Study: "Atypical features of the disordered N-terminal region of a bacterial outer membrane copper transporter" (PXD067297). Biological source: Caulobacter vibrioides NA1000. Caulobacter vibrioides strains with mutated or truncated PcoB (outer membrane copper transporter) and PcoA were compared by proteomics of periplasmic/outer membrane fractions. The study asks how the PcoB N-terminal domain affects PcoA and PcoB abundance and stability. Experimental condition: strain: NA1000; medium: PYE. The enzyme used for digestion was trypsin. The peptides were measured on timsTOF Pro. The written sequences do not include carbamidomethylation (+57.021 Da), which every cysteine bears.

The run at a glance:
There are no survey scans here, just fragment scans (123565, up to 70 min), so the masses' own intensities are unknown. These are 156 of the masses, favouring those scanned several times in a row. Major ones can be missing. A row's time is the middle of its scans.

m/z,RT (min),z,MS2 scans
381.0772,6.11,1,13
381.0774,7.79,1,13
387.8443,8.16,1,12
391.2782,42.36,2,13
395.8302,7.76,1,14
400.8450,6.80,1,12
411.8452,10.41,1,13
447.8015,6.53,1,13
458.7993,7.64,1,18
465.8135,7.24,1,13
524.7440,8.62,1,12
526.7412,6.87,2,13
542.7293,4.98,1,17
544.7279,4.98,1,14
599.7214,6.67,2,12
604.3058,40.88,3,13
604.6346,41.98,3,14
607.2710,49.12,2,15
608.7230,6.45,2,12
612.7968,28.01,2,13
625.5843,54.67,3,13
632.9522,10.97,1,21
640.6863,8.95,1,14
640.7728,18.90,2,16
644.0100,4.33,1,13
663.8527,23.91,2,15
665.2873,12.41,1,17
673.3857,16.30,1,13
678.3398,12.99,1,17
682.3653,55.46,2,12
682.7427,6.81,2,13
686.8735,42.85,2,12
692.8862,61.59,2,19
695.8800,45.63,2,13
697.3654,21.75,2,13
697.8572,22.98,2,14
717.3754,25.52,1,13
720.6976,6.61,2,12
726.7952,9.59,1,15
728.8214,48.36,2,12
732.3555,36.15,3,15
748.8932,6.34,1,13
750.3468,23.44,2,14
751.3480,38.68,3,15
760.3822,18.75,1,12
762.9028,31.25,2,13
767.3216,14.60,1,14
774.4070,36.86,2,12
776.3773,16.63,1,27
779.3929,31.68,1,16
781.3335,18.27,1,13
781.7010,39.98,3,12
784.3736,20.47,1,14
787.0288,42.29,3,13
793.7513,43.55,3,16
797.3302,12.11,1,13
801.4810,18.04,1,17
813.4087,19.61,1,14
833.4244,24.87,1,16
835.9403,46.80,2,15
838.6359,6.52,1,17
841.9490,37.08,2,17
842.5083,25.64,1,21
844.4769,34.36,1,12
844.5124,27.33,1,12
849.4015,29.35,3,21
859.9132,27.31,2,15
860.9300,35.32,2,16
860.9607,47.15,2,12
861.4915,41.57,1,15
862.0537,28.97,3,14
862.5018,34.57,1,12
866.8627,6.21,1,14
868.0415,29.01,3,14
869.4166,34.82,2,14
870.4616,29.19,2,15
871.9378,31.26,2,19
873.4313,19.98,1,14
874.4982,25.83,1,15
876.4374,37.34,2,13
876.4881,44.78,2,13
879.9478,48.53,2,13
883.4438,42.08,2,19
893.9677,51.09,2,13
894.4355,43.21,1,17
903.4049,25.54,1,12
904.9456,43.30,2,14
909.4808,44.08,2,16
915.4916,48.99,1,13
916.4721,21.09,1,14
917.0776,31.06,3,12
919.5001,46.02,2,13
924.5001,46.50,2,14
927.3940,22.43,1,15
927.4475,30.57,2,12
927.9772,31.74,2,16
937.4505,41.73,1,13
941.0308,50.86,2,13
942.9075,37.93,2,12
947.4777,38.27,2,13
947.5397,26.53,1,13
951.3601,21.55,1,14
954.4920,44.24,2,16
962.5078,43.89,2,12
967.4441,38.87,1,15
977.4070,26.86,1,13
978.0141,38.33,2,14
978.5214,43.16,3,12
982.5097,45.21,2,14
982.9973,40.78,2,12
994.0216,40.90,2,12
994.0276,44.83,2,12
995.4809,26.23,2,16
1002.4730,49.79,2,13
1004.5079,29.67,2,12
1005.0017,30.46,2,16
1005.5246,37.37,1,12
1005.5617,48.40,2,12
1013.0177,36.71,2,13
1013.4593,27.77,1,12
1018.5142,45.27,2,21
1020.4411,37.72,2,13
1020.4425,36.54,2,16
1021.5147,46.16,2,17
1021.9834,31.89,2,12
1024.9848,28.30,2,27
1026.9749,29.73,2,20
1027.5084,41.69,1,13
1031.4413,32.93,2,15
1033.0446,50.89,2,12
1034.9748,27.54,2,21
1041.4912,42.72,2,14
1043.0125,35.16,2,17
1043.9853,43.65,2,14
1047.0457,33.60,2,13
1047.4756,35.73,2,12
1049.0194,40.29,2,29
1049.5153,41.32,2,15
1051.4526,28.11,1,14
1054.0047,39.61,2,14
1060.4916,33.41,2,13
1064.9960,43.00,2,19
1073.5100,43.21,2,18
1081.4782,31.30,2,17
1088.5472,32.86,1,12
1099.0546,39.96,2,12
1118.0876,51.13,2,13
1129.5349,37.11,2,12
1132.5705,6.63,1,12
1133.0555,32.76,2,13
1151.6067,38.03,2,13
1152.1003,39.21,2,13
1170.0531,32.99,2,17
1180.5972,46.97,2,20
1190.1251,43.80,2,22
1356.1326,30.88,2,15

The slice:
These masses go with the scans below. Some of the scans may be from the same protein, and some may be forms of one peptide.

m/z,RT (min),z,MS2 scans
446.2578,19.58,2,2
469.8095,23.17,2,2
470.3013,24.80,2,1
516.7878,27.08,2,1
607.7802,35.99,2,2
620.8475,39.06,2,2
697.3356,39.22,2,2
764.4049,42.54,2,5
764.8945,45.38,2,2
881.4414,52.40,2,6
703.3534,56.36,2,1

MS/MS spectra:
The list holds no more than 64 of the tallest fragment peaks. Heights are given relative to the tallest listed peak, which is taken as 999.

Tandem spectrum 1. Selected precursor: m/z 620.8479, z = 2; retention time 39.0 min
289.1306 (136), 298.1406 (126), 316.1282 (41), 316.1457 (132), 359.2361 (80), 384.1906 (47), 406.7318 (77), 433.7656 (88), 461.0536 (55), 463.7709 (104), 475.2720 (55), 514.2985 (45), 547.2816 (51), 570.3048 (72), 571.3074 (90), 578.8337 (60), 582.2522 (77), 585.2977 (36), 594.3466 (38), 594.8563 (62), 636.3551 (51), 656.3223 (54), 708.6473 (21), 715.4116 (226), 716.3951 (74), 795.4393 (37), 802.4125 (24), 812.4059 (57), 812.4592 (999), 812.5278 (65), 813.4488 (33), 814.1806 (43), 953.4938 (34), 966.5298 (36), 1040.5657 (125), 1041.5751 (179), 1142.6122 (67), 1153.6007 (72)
Likeliest peptide: VTDLPLQDALR
Probability correct: 99%
Protein: Protein-L-isoaspartate O-methyltransferase (CCNA_01378, A0A0H3C774)
Annotated peaks: 359.2361 = y3 | 715.4116 = y6 | 812.4592 = y7 | 406.7318 = y7^2+ | 1040.5657 = y9 | 571.3074 = y10^2+ | 316.1457 = b3 | 953.4938 = b9 | 585.2977 = y5-17 | 795.4393 = y7-17 | 298.1406 = b3-18

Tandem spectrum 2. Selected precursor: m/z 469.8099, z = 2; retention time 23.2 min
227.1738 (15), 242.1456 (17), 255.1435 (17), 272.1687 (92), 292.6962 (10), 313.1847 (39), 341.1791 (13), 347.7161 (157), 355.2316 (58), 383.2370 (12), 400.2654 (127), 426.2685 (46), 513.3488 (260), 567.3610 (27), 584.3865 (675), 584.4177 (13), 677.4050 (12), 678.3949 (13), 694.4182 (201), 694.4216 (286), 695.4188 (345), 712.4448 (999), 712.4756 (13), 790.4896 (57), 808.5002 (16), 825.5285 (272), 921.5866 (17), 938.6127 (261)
Likeliest peptide: LLQALKPR
Probability correct: 99%
Protein: Protein-L-isoaspartate O-methyltransferase (CCNA_01378, A0A0H3C774)
Annotated peaks: 272.1687 = y2 | 400.2654 = y3 | 513.3488 = y4 | 584.3865 = y5 | 292.6962 = y5^2+ | 712.4448 = y6 | 825.5285 = y7 | 227.1738 = b2 | 355.2316 = b3 | 426.2685 = b4 | 255.1435 = y2-17 | 383.2370 = y3-17 | 567.3610 = y5-17 | 695.4188 = y6-17 | 808.5002 = y7-17 | 938.6127 = p | 313.1847 = internal LQA

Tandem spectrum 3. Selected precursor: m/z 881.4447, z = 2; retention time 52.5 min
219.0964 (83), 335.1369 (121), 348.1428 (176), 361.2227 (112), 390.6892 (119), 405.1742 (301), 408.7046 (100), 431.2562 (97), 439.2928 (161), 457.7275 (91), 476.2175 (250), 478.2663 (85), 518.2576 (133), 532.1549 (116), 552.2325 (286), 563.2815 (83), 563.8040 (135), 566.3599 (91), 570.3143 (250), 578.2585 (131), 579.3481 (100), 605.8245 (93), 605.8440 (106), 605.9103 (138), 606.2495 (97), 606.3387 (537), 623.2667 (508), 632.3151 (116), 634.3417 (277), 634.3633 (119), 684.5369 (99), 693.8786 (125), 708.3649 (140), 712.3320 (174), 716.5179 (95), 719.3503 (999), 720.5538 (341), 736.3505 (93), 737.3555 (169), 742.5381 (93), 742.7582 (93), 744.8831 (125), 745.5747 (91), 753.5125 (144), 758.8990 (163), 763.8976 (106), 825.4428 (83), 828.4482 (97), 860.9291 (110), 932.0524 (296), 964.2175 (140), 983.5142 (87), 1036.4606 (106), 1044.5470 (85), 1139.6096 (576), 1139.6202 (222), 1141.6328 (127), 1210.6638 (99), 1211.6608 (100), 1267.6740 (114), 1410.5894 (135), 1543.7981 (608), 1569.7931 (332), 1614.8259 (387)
Likeliest peptide: RAAFDASPPLLAGFEAE
Probability correct: 99%
Protein: Protein-L-isoaspartate O-methyltransferase (CCNA_01378, A0A0H3C774)
Annotated peaks: 219.0964 = y2 | 348.1428 = y3 | 552.2325 = y5 | 623.2667 = y6 | 736.3505 = y7 | 632.3151 = b6 | 719.3503 = b7 | 408.7046 = b8^2+ | 1139.6202 = b11 | 570.3143 = b11^2+ | 1210.6638 = b12 | 605.8245 = b12^2+ | 1267.6740 = b13 | 634.3417 = b13^2+ | 1543.7981 = b15 | 1614.8259 = b16 | 763.8976 = b15-17^2+ | 405.1742 = internal AAFD | 1211.6608 = b12 isotope

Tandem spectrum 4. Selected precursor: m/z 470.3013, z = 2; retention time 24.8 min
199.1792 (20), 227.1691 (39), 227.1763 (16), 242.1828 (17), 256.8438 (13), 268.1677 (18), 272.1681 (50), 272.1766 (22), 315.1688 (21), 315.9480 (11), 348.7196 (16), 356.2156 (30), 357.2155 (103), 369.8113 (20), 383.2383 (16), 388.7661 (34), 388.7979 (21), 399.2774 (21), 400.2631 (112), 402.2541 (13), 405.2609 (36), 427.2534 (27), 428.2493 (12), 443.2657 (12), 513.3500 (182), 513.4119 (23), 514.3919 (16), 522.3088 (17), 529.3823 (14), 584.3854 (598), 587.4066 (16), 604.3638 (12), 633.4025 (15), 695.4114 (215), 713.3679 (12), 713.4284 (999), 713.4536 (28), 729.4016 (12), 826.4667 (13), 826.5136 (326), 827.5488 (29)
Compared with scan 2, this peptide measures about 0.98 Da heavier. The peaks in common include scan 2's b2, y2, y3, y4 and y5. Moved by the same mass: scan 2's b3 to 356.2156, b4 to 427.2534, y6 to 713.4284, y7 to 826.5136.
Likeliest peptide: LLQ[Deamidated]ALKPR
Probability correct: 99%
Protein: Protein-L-isoaspartate O-methyltransferase (CCNA_01378, A0A0H3C774)
Annotated peaks: 272.1681 = y2 | 400.2631 = y3 | 513.3500 = y4 | 584.3854 = y5 | 713.4284 = y6 | 357.2155 = y6^2+ | 826.5136 = y7 | 227.1763 = b2 | 356.2156 = b3 | 427.2534 = b4 | 383.2383 = y3-17 | 199.1792 = a2

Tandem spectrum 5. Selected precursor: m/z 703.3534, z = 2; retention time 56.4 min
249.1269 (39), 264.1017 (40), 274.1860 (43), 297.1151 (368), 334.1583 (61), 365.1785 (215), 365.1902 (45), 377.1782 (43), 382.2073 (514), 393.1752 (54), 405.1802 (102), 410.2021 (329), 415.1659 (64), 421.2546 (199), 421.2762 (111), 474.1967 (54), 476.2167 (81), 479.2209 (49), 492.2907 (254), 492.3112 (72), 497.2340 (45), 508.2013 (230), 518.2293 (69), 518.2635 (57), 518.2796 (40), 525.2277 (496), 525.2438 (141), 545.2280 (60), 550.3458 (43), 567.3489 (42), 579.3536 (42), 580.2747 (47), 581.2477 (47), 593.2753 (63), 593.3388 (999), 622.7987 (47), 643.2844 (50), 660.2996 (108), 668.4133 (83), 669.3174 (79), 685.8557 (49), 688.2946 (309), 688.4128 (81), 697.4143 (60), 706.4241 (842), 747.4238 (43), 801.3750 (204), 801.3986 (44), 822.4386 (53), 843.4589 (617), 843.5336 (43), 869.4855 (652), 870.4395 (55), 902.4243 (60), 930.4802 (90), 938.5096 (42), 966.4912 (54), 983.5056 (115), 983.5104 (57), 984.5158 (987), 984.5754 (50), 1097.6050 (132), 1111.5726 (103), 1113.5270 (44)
Likeliest peptide: AAFDASPPLLAGFE
Probability correct: 85%
Other contenders: none of these (prob. 15%)
Protein: Protein-L-isoaspartate O-methyltransferase (CCNA_01378, A0A0H3C774)
Annotated peaks: 843.4589 = y8 | 930.4802 = y9 | 405.1802 = b4 | 476.2167 = b5 | 660.2996 = b7 | 870.4395 = b9 | 983.5104 = b10 | 1111.5726 = b12 | 518.2635 = y5-18 | 545.2280 = b6-18

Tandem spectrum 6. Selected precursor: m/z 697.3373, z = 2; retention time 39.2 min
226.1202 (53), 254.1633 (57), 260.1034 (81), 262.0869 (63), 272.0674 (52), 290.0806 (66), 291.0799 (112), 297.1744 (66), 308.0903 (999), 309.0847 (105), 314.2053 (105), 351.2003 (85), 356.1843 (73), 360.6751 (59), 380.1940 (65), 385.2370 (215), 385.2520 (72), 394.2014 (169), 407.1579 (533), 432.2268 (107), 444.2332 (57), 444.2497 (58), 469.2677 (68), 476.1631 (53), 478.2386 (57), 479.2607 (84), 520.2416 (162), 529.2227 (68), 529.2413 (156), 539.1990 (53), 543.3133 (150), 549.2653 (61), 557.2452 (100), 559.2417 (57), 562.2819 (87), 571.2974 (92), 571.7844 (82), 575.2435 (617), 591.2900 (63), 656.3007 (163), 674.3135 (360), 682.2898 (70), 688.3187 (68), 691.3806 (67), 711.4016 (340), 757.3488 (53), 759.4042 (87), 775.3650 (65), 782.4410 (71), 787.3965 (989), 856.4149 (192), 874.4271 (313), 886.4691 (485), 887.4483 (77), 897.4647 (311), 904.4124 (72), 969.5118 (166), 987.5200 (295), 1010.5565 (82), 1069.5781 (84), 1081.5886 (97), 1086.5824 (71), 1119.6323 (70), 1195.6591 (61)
Likeliest peptide: TVPAGAYDVIVCE
Probability correct: 85%
Other contenders: none of these (prob. 15%)
Protein: Protein-L-isoaspartate O-methyltransferase (CCNA_01378, A0A0H3C774)
Annotated peaks: 308.0903 = y2 | 407.1579 = y3 | 520.2416 = y4 | 775.3650 = b8 | 874.4271 = b9 | 987.5200 = b10 | 1086.5824 = b11 | 290.0806 = y2-18 | 351.2003 = b4-18 | 479.2607 = b6-18 | 757.3488 = b8-18 | 856.4149 = b9-18 | 226.1202 = internal PAG | 575.2435 = internal PAGAYD

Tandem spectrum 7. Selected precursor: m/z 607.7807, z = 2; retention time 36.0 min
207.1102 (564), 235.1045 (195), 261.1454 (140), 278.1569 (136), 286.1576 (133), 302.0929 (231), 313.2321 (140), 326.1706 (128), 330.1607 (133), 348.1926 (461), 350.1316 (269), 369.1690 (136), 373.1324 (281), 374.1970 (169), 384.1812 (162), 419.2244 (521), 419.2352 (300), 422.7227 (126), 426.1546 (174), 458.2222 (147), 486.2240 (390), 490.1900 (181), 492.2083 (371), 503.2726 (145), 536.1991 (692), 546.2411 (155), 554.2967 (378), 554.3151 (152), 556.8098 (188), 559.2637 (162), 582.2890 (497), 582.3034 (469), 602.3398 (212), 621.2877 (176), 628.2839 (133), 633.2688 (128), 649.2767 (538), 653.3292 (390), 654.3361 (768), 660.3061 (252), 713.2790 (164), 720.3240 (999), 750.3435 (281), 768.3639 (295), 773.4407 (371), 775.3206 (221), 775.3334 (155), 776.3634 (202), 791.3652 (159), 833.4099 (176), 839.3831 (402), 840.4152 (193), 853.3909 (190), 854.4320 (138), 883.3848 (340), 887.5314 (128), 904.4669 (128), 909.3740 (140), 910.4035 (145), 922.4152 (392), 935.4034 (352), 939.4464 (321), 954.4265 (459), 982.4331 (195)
Likeliest peptide: AYLAYADADIE
Probability correct: 99%
Protein: Protein-L-isoaspartate O-methyltransferase (CCNA_01378, A0A0H3C774)
Annotated peaks: 261.1454 = y2 | 633.2688 = y6 | 235.1045 = b2 | 348.1926 = b3 | 419.2244 = b4 | 582.2890 = b5 | 653.3292 = b6 | 768.3639 = b7 | 839.3831 = b8 | 954.4265 = b9 | 750.3435 = b7-18 | 207.1102 = a2 | 554.2967 = a5 | 350.1316 = internal YAD | 373.1324 = internal ADAD

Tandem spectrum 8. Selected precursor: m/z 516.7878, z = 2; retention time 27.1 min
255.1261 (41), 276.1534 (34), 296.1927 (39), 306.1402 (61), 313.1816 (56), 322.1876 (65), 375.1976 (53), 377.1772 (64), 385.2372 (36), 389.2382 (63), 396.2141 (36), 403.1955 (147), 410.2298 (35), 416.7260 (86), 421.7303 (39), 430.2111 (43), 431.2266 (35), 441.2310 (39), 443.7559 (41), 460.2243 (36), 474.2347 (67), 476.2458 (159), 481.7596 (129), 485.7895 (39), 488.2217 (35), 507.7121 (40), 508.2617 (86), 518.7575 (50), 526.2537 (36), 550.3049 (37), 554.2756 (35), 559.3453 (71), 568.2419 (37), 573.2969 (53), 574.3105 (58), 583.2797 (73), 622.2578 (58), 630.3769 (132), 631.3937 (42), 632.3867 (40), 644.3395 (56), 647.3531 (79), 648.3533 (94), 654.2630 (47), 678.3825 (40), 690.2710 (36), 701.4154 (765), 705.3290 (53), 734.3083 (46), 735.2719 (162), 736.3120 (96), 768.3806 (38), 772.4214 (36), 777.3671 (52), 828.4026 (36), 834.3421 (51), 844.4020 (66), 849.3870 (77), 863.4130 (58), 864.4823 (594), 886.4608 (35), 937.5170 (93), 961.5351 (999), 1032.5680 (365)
Likeliest peptide: APYAAAVLEK
Probability correct: 99%
Protein: Protein-L-isoaspartate O-methyltransferase (CCNA_01378, A0A0H3C774)
Annotated peaks: 276.1534 = y2 | 389.2382 = y3 | 559.3453 = y5 | 630.3769 = y6 | 701.4154 = y7 | 864.4823 = y8 | 961.5351 = y9 | 403.1955 = b4 | 474.2347 = b5 | 644.3395 = b7 | 886.4608 = b9 | 1032.5680 = p | 573.2969 = internal PYAAAV

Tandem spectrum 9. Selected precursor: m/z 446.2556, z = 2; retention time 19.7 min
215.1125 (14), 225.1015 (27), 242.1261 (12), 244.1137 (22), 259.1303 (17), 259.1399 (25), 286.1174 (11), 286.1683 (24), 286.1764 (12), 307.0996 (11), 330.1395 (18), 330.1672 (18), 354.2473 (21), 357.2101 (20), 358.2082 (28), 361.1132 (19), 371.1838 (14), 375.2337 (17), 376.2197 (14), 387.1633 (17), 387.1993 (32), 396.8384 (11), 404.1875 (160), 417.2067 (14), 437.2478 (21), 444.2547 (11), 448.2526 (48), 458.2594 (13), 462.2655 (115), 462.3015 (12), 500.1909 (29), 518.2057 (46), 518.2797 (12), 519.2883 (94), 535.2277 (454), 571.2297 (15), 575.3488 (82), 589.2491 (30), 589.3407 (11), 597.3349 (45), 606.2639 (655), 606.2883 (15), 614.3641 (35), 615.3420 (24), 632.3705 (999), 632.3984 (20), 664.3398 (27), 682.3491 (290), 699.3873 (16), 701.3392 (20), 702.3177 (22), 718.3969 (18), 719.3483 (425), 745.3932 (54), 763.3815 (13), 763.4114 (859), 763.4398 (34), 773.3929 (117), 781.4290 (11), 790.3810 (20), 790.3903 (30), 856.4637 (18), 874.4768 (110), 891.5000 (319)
Likeliest peptide: KMGLSVTR
Probability correct: 99%
Protein: Protein-L-isoaspartate O-methyltransferase (CCNA_01378, A0A0H3C774)
Annotated peaks: 375.2337 = y3 | 462.2655 = y4 | 575.3488 = y5 | 632.3705 = y6 | 763.4114 = y7 | 259.1399 = b5^2+ | 358.2082 = y3-17 | 444.2547 = y4-18 | 614.3641 = y6-18 | 615.3420 = y6-17 | 745.3932 = y7-18 | 699.3873 = b7-18 | 437.2478 = p-18^2+ | 891.5000 = p | 357.2101 = internal GLSV

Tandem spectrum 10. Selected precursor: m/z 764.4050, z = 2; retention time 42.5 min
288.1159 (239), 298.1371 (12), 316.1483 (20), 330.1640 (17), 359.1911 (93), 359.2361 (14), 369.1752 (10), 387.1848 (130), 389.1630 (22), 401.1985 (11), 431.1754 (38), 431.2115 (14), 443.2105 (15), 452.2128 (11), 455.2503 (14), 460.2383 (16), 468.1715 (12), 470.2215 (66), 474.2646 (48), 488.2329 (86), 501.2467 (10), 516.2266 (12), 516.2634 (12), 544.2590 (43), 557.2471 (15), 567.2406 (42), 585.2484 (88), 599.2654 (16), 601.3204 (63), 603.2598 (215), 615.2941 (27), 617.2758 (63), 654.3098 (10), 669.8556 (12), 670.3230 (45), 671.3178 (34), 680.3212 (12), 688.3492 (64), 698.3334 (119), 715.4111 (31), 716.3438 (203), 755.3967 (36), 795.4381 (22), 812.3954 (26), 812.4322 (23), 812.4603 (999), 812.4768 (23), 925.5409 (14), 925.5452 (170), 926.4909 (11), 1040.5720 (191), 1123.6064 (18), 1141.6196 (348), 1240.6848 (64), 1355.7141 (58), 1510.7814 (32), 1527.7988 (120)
Compared with scan 1, this peptide measures about 287.11 Da heavier. Recurring here: scan 1's y3, y6, y7 and y9. Shifted by that mass: scan 1's b3 to 603.2598 (b6 here).
Likeliest peptide: TADVTDLPLQDALR
Probability correct: 99%
Protein: Protein-L-isoaspartate O-methyltransferase (CCNA_01378, A0A0H3C774)
Annotated peaks: 359.2361 = y3 | 474.2646 = y4 | 715.4111 = y6 | 812.4603 = y7 | 925.5452 = y8 | 1040.5720 = y9 | 1141.6196 = y10 | 1240.6848 = y11 | 1355.7141 = y12 | 288.1159 = b3 | 387.1848 = b4 | 488.2329 = b5 | 603.2598 = b6 | 716.3438 = b7 | 926.4909 = b9 | 795.4381 = y7-17 | 1123.6064 = y10-18 | 369.1752 = b4-18 | 470.2215 = b5-18 | 585.2484 = b6-18 | 698.3334 = b7-18 | 359.1911 = a4 | 460.2383 = a5 | 688.3492 = a7 | 755.3967 = p-18^2+ | 1527.7988 = p | 298.1371 = internal DVT-18 | 316.1483 = internal DVT | 330.1640 = internal TDL | 431.1754 = internal DVTD

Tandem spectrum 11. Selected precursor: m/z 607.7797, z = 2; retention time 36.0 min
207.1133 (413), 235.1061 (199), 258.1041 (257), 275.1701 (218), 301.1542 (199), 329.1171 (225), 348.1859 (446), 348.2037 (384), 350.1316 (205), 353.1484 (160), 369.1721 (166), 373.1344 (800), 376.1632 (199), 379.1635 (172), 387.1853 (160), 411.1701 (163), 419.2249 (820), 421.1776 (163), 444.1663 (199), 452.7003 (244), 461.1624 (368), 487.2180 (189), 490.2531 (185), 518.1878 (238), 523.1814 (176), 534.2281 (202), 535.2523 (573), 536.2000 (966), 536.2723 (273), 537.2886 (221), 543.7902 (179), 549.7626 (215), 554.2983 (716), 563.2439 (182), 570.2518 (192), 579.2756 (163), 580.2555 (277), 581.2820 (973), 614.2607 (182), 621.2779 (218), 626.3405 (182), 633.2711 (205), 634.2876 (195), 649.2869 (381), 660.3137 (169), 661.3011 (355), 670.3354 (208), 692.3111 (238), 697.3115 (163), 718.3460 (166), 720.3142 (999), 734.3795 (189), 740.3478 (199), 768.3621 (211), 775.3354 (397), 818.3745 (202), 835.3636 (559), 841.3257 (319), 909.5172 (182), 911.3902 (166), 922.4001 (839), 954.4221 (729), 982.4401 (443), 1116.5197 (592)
The same precursor as scan 7 and at about the same time. Shared peaks include that scan's b2, b3, b4, b7, b9 and y6.
Likeliest peptide: AYLAYADADIE
Probability correct: 80%
Other contenders: none of these (prob. 20%)
Protein: Protein-L-isoaspartate O-methyltransferase (CCNA_01378, A0A0H3C774), if the peptide is right
Annotated peaks: 633.2711 = y6 | 235.1061 = b2 | 348.1859 = b3 | 419.2249 = b4 | 768.3621 = b7 | 954.4221 = b9 | 207.1133 = a2

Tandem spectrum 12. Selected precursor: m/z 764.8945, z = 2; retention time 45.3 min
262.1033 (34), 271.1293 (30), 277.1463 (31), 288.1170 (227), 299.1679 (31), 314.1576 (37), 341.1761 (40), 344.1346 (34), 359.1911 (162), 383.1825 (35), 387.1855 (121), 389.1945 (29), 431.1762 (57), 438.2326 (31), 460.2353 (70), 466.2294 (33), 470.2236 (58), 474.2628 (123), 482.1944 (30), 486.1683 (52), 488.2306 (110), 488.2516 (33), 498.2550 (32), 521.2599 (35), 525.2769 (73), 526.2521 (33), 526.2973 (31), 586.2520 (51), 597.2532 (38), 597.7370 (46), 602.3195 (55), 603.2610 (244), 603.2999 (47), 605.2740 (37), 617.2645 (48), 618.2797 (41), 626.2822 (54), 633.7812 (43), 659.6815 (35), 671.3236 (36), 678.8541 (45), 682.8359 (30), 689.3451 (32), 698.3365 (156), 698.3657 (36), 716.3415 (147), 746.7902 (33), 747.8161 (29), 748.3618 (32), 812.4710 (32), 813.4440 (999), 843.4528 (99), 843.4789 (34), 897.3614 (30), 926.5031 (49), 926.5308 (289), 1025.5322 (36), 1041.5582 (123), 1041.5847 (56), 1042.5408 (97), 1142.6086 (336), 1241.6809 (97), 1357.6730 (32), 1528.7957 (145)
Compared with scan 10, the neutral mass is about 0.98 Da heavier. The peaks in common include that scan's b3, b4, b5, b6, b7 and y4. Shifted by that mass: that scan's y7 to 813.4440, y8 to 926.5308, y9 to 1041.5582, y10 to 1142.6086, y11 to 1241.6809.
Likeliest peptide: TADVTDLPLQ[Deamidated]DALR
Probability correct: 95%
Protein: Protein-L-isoaspartate O-methyltransferase (CCNA_01378, A0A0H3C774)
Annotated peaks: 474.2628 = y4 | 603.2999 = y5 | 813.4440 = y7 | 926.5308 = y8 | 1041.5582 = y9 | 1142.6086 = y10 | 1241.6809 = y11 | 678.8541 = y12^2+ | 288.1170 = b3 | 387.1855 = b4 | 488.2306 = b5 | 603.2610 = b6 | 716.3415 = b7 | 470.2236 = b5-18 | 698.3365 = b7-18 | 359.1911 = a4 | 460.2353 = a5 | 431.1762 = internal DVTD | 526.2521 = internal PLQ[Deamidated]DA

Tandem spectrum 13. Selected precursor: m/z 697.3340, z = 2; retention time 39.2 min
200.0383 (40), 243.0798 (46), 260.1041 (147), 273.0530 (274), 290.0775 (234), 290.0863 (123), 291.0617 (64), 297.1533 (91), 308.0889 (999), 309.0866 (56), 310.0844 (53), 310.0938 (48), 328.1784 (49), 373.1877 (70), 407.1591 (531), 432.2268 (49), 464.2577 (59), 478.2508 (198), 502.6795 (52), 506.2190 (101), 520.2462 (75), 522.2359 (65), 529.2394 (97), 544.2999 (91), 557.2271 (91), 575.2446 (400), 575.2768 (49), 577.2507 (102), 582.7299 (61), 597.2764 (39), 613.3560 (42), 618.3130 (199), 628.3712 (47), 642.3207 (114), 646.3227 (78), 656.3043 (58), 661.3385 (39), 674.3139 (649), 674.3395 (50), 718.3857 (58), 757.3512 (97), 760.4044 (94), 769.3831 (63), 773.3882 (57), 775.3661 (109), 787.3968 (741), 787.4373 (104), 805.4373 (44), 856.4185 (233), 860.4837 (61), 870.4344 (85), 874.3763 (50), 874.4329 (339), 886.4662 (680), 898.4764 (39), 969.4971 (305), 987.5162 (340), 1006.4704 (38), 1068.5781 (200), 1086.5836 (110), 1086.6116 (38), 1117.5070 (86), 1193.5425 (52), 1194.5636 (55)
Same precursor as scan 6 and at about the same time. Recurring here: that scan's b8, b9, b10, b11, y2, y3 and y4.
Likeliest peptide: TVPAGAYDVIVCE
Probability correct: 90%
Protein: Protein-L-isoaspartate O-methyltransferase (CCNA_01378, A0A0H3C774)
Annotated peaks: 308.0889 = y2 | 407.1591 = y3 | 520.2462 = y4 | 1193.5425 = y11 | 775.3661 = b8 | 874.4329 = b9 | 987.5162 = b10 | 1086.5836 = b11 | 290.0775 = y2-18 | 642.3207 = b7-18 | 757.3512 = b8-18 | 856.4185 = b9-18 | 969.4971 = b10-18 | 1068.5781 = b11-18 | 297.1533 = internal PAGA | 373.1877 = internal IVC | 575.2446 = internal PAGAYD

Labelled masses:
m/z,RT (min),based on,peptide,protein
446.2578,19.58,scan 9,KMGLSVTR,Protein-L-isoaspartate O-methyltransferase (A0A0H3C774)
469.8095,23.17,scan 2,LLQALKPR,Protein-L-isoaspartate O-methyltransferase (A0A0H3C774)
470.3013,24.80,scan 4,LLQ[Deamidated]ALKPR,Protein-L-isoaspartate O-methyltransferase (A0A0H3C774)
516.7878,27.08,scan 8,APYAAAVLEK,Protein-L-isoaspartate O-methyltransferase (A0A0H3C774)
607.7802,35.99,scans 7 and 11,AYLAYADADIE,Protein-L-isoaspartate O-methyltransferase (A0A0H3C774)
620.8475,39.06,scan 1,VTDLPLQDALR,Protein-L-isoaspartate O-methyltransferase (A0A0H3C774)
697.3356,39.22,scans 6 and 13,TVPAGAYDVIVCE,Protein-L-isoaspartate O-methyltransferase (A0A0H3C774)
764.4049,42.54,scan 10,TADVTDLPLQDALR,Protein-L-isoaspartate O-methyltransferase (A0A0H3C774)
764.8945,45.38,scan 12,TADVTDLPLQ[Deamidated]DALR,Protein-L-isoaspartate O-methyltransferase (A0A0H3C774)
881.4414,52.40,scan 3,RAAFDASPPLLAGFEAE,Protein-L-isoaspartate O-methyltransferase (A0A0H3C774)
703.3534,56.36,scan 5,AAFDASPPLLAGFE,Protein-L-isoaspartate O-methyltransferase (A0A0H3C774)

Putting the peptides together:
- Scans 1, 2, 3, 4, 5, 6, 7, 8, 9, 10, 12 and 13: 9 peptides of Protein-L-isoaspartate O-methyltransferase (CCNA_01378, A0A0H3C774). These scans cover residues 19-32, 45-55, 71-78, 88-104, 112-124 and 169-185 of its 190 residues. Scan 11 may belong here too.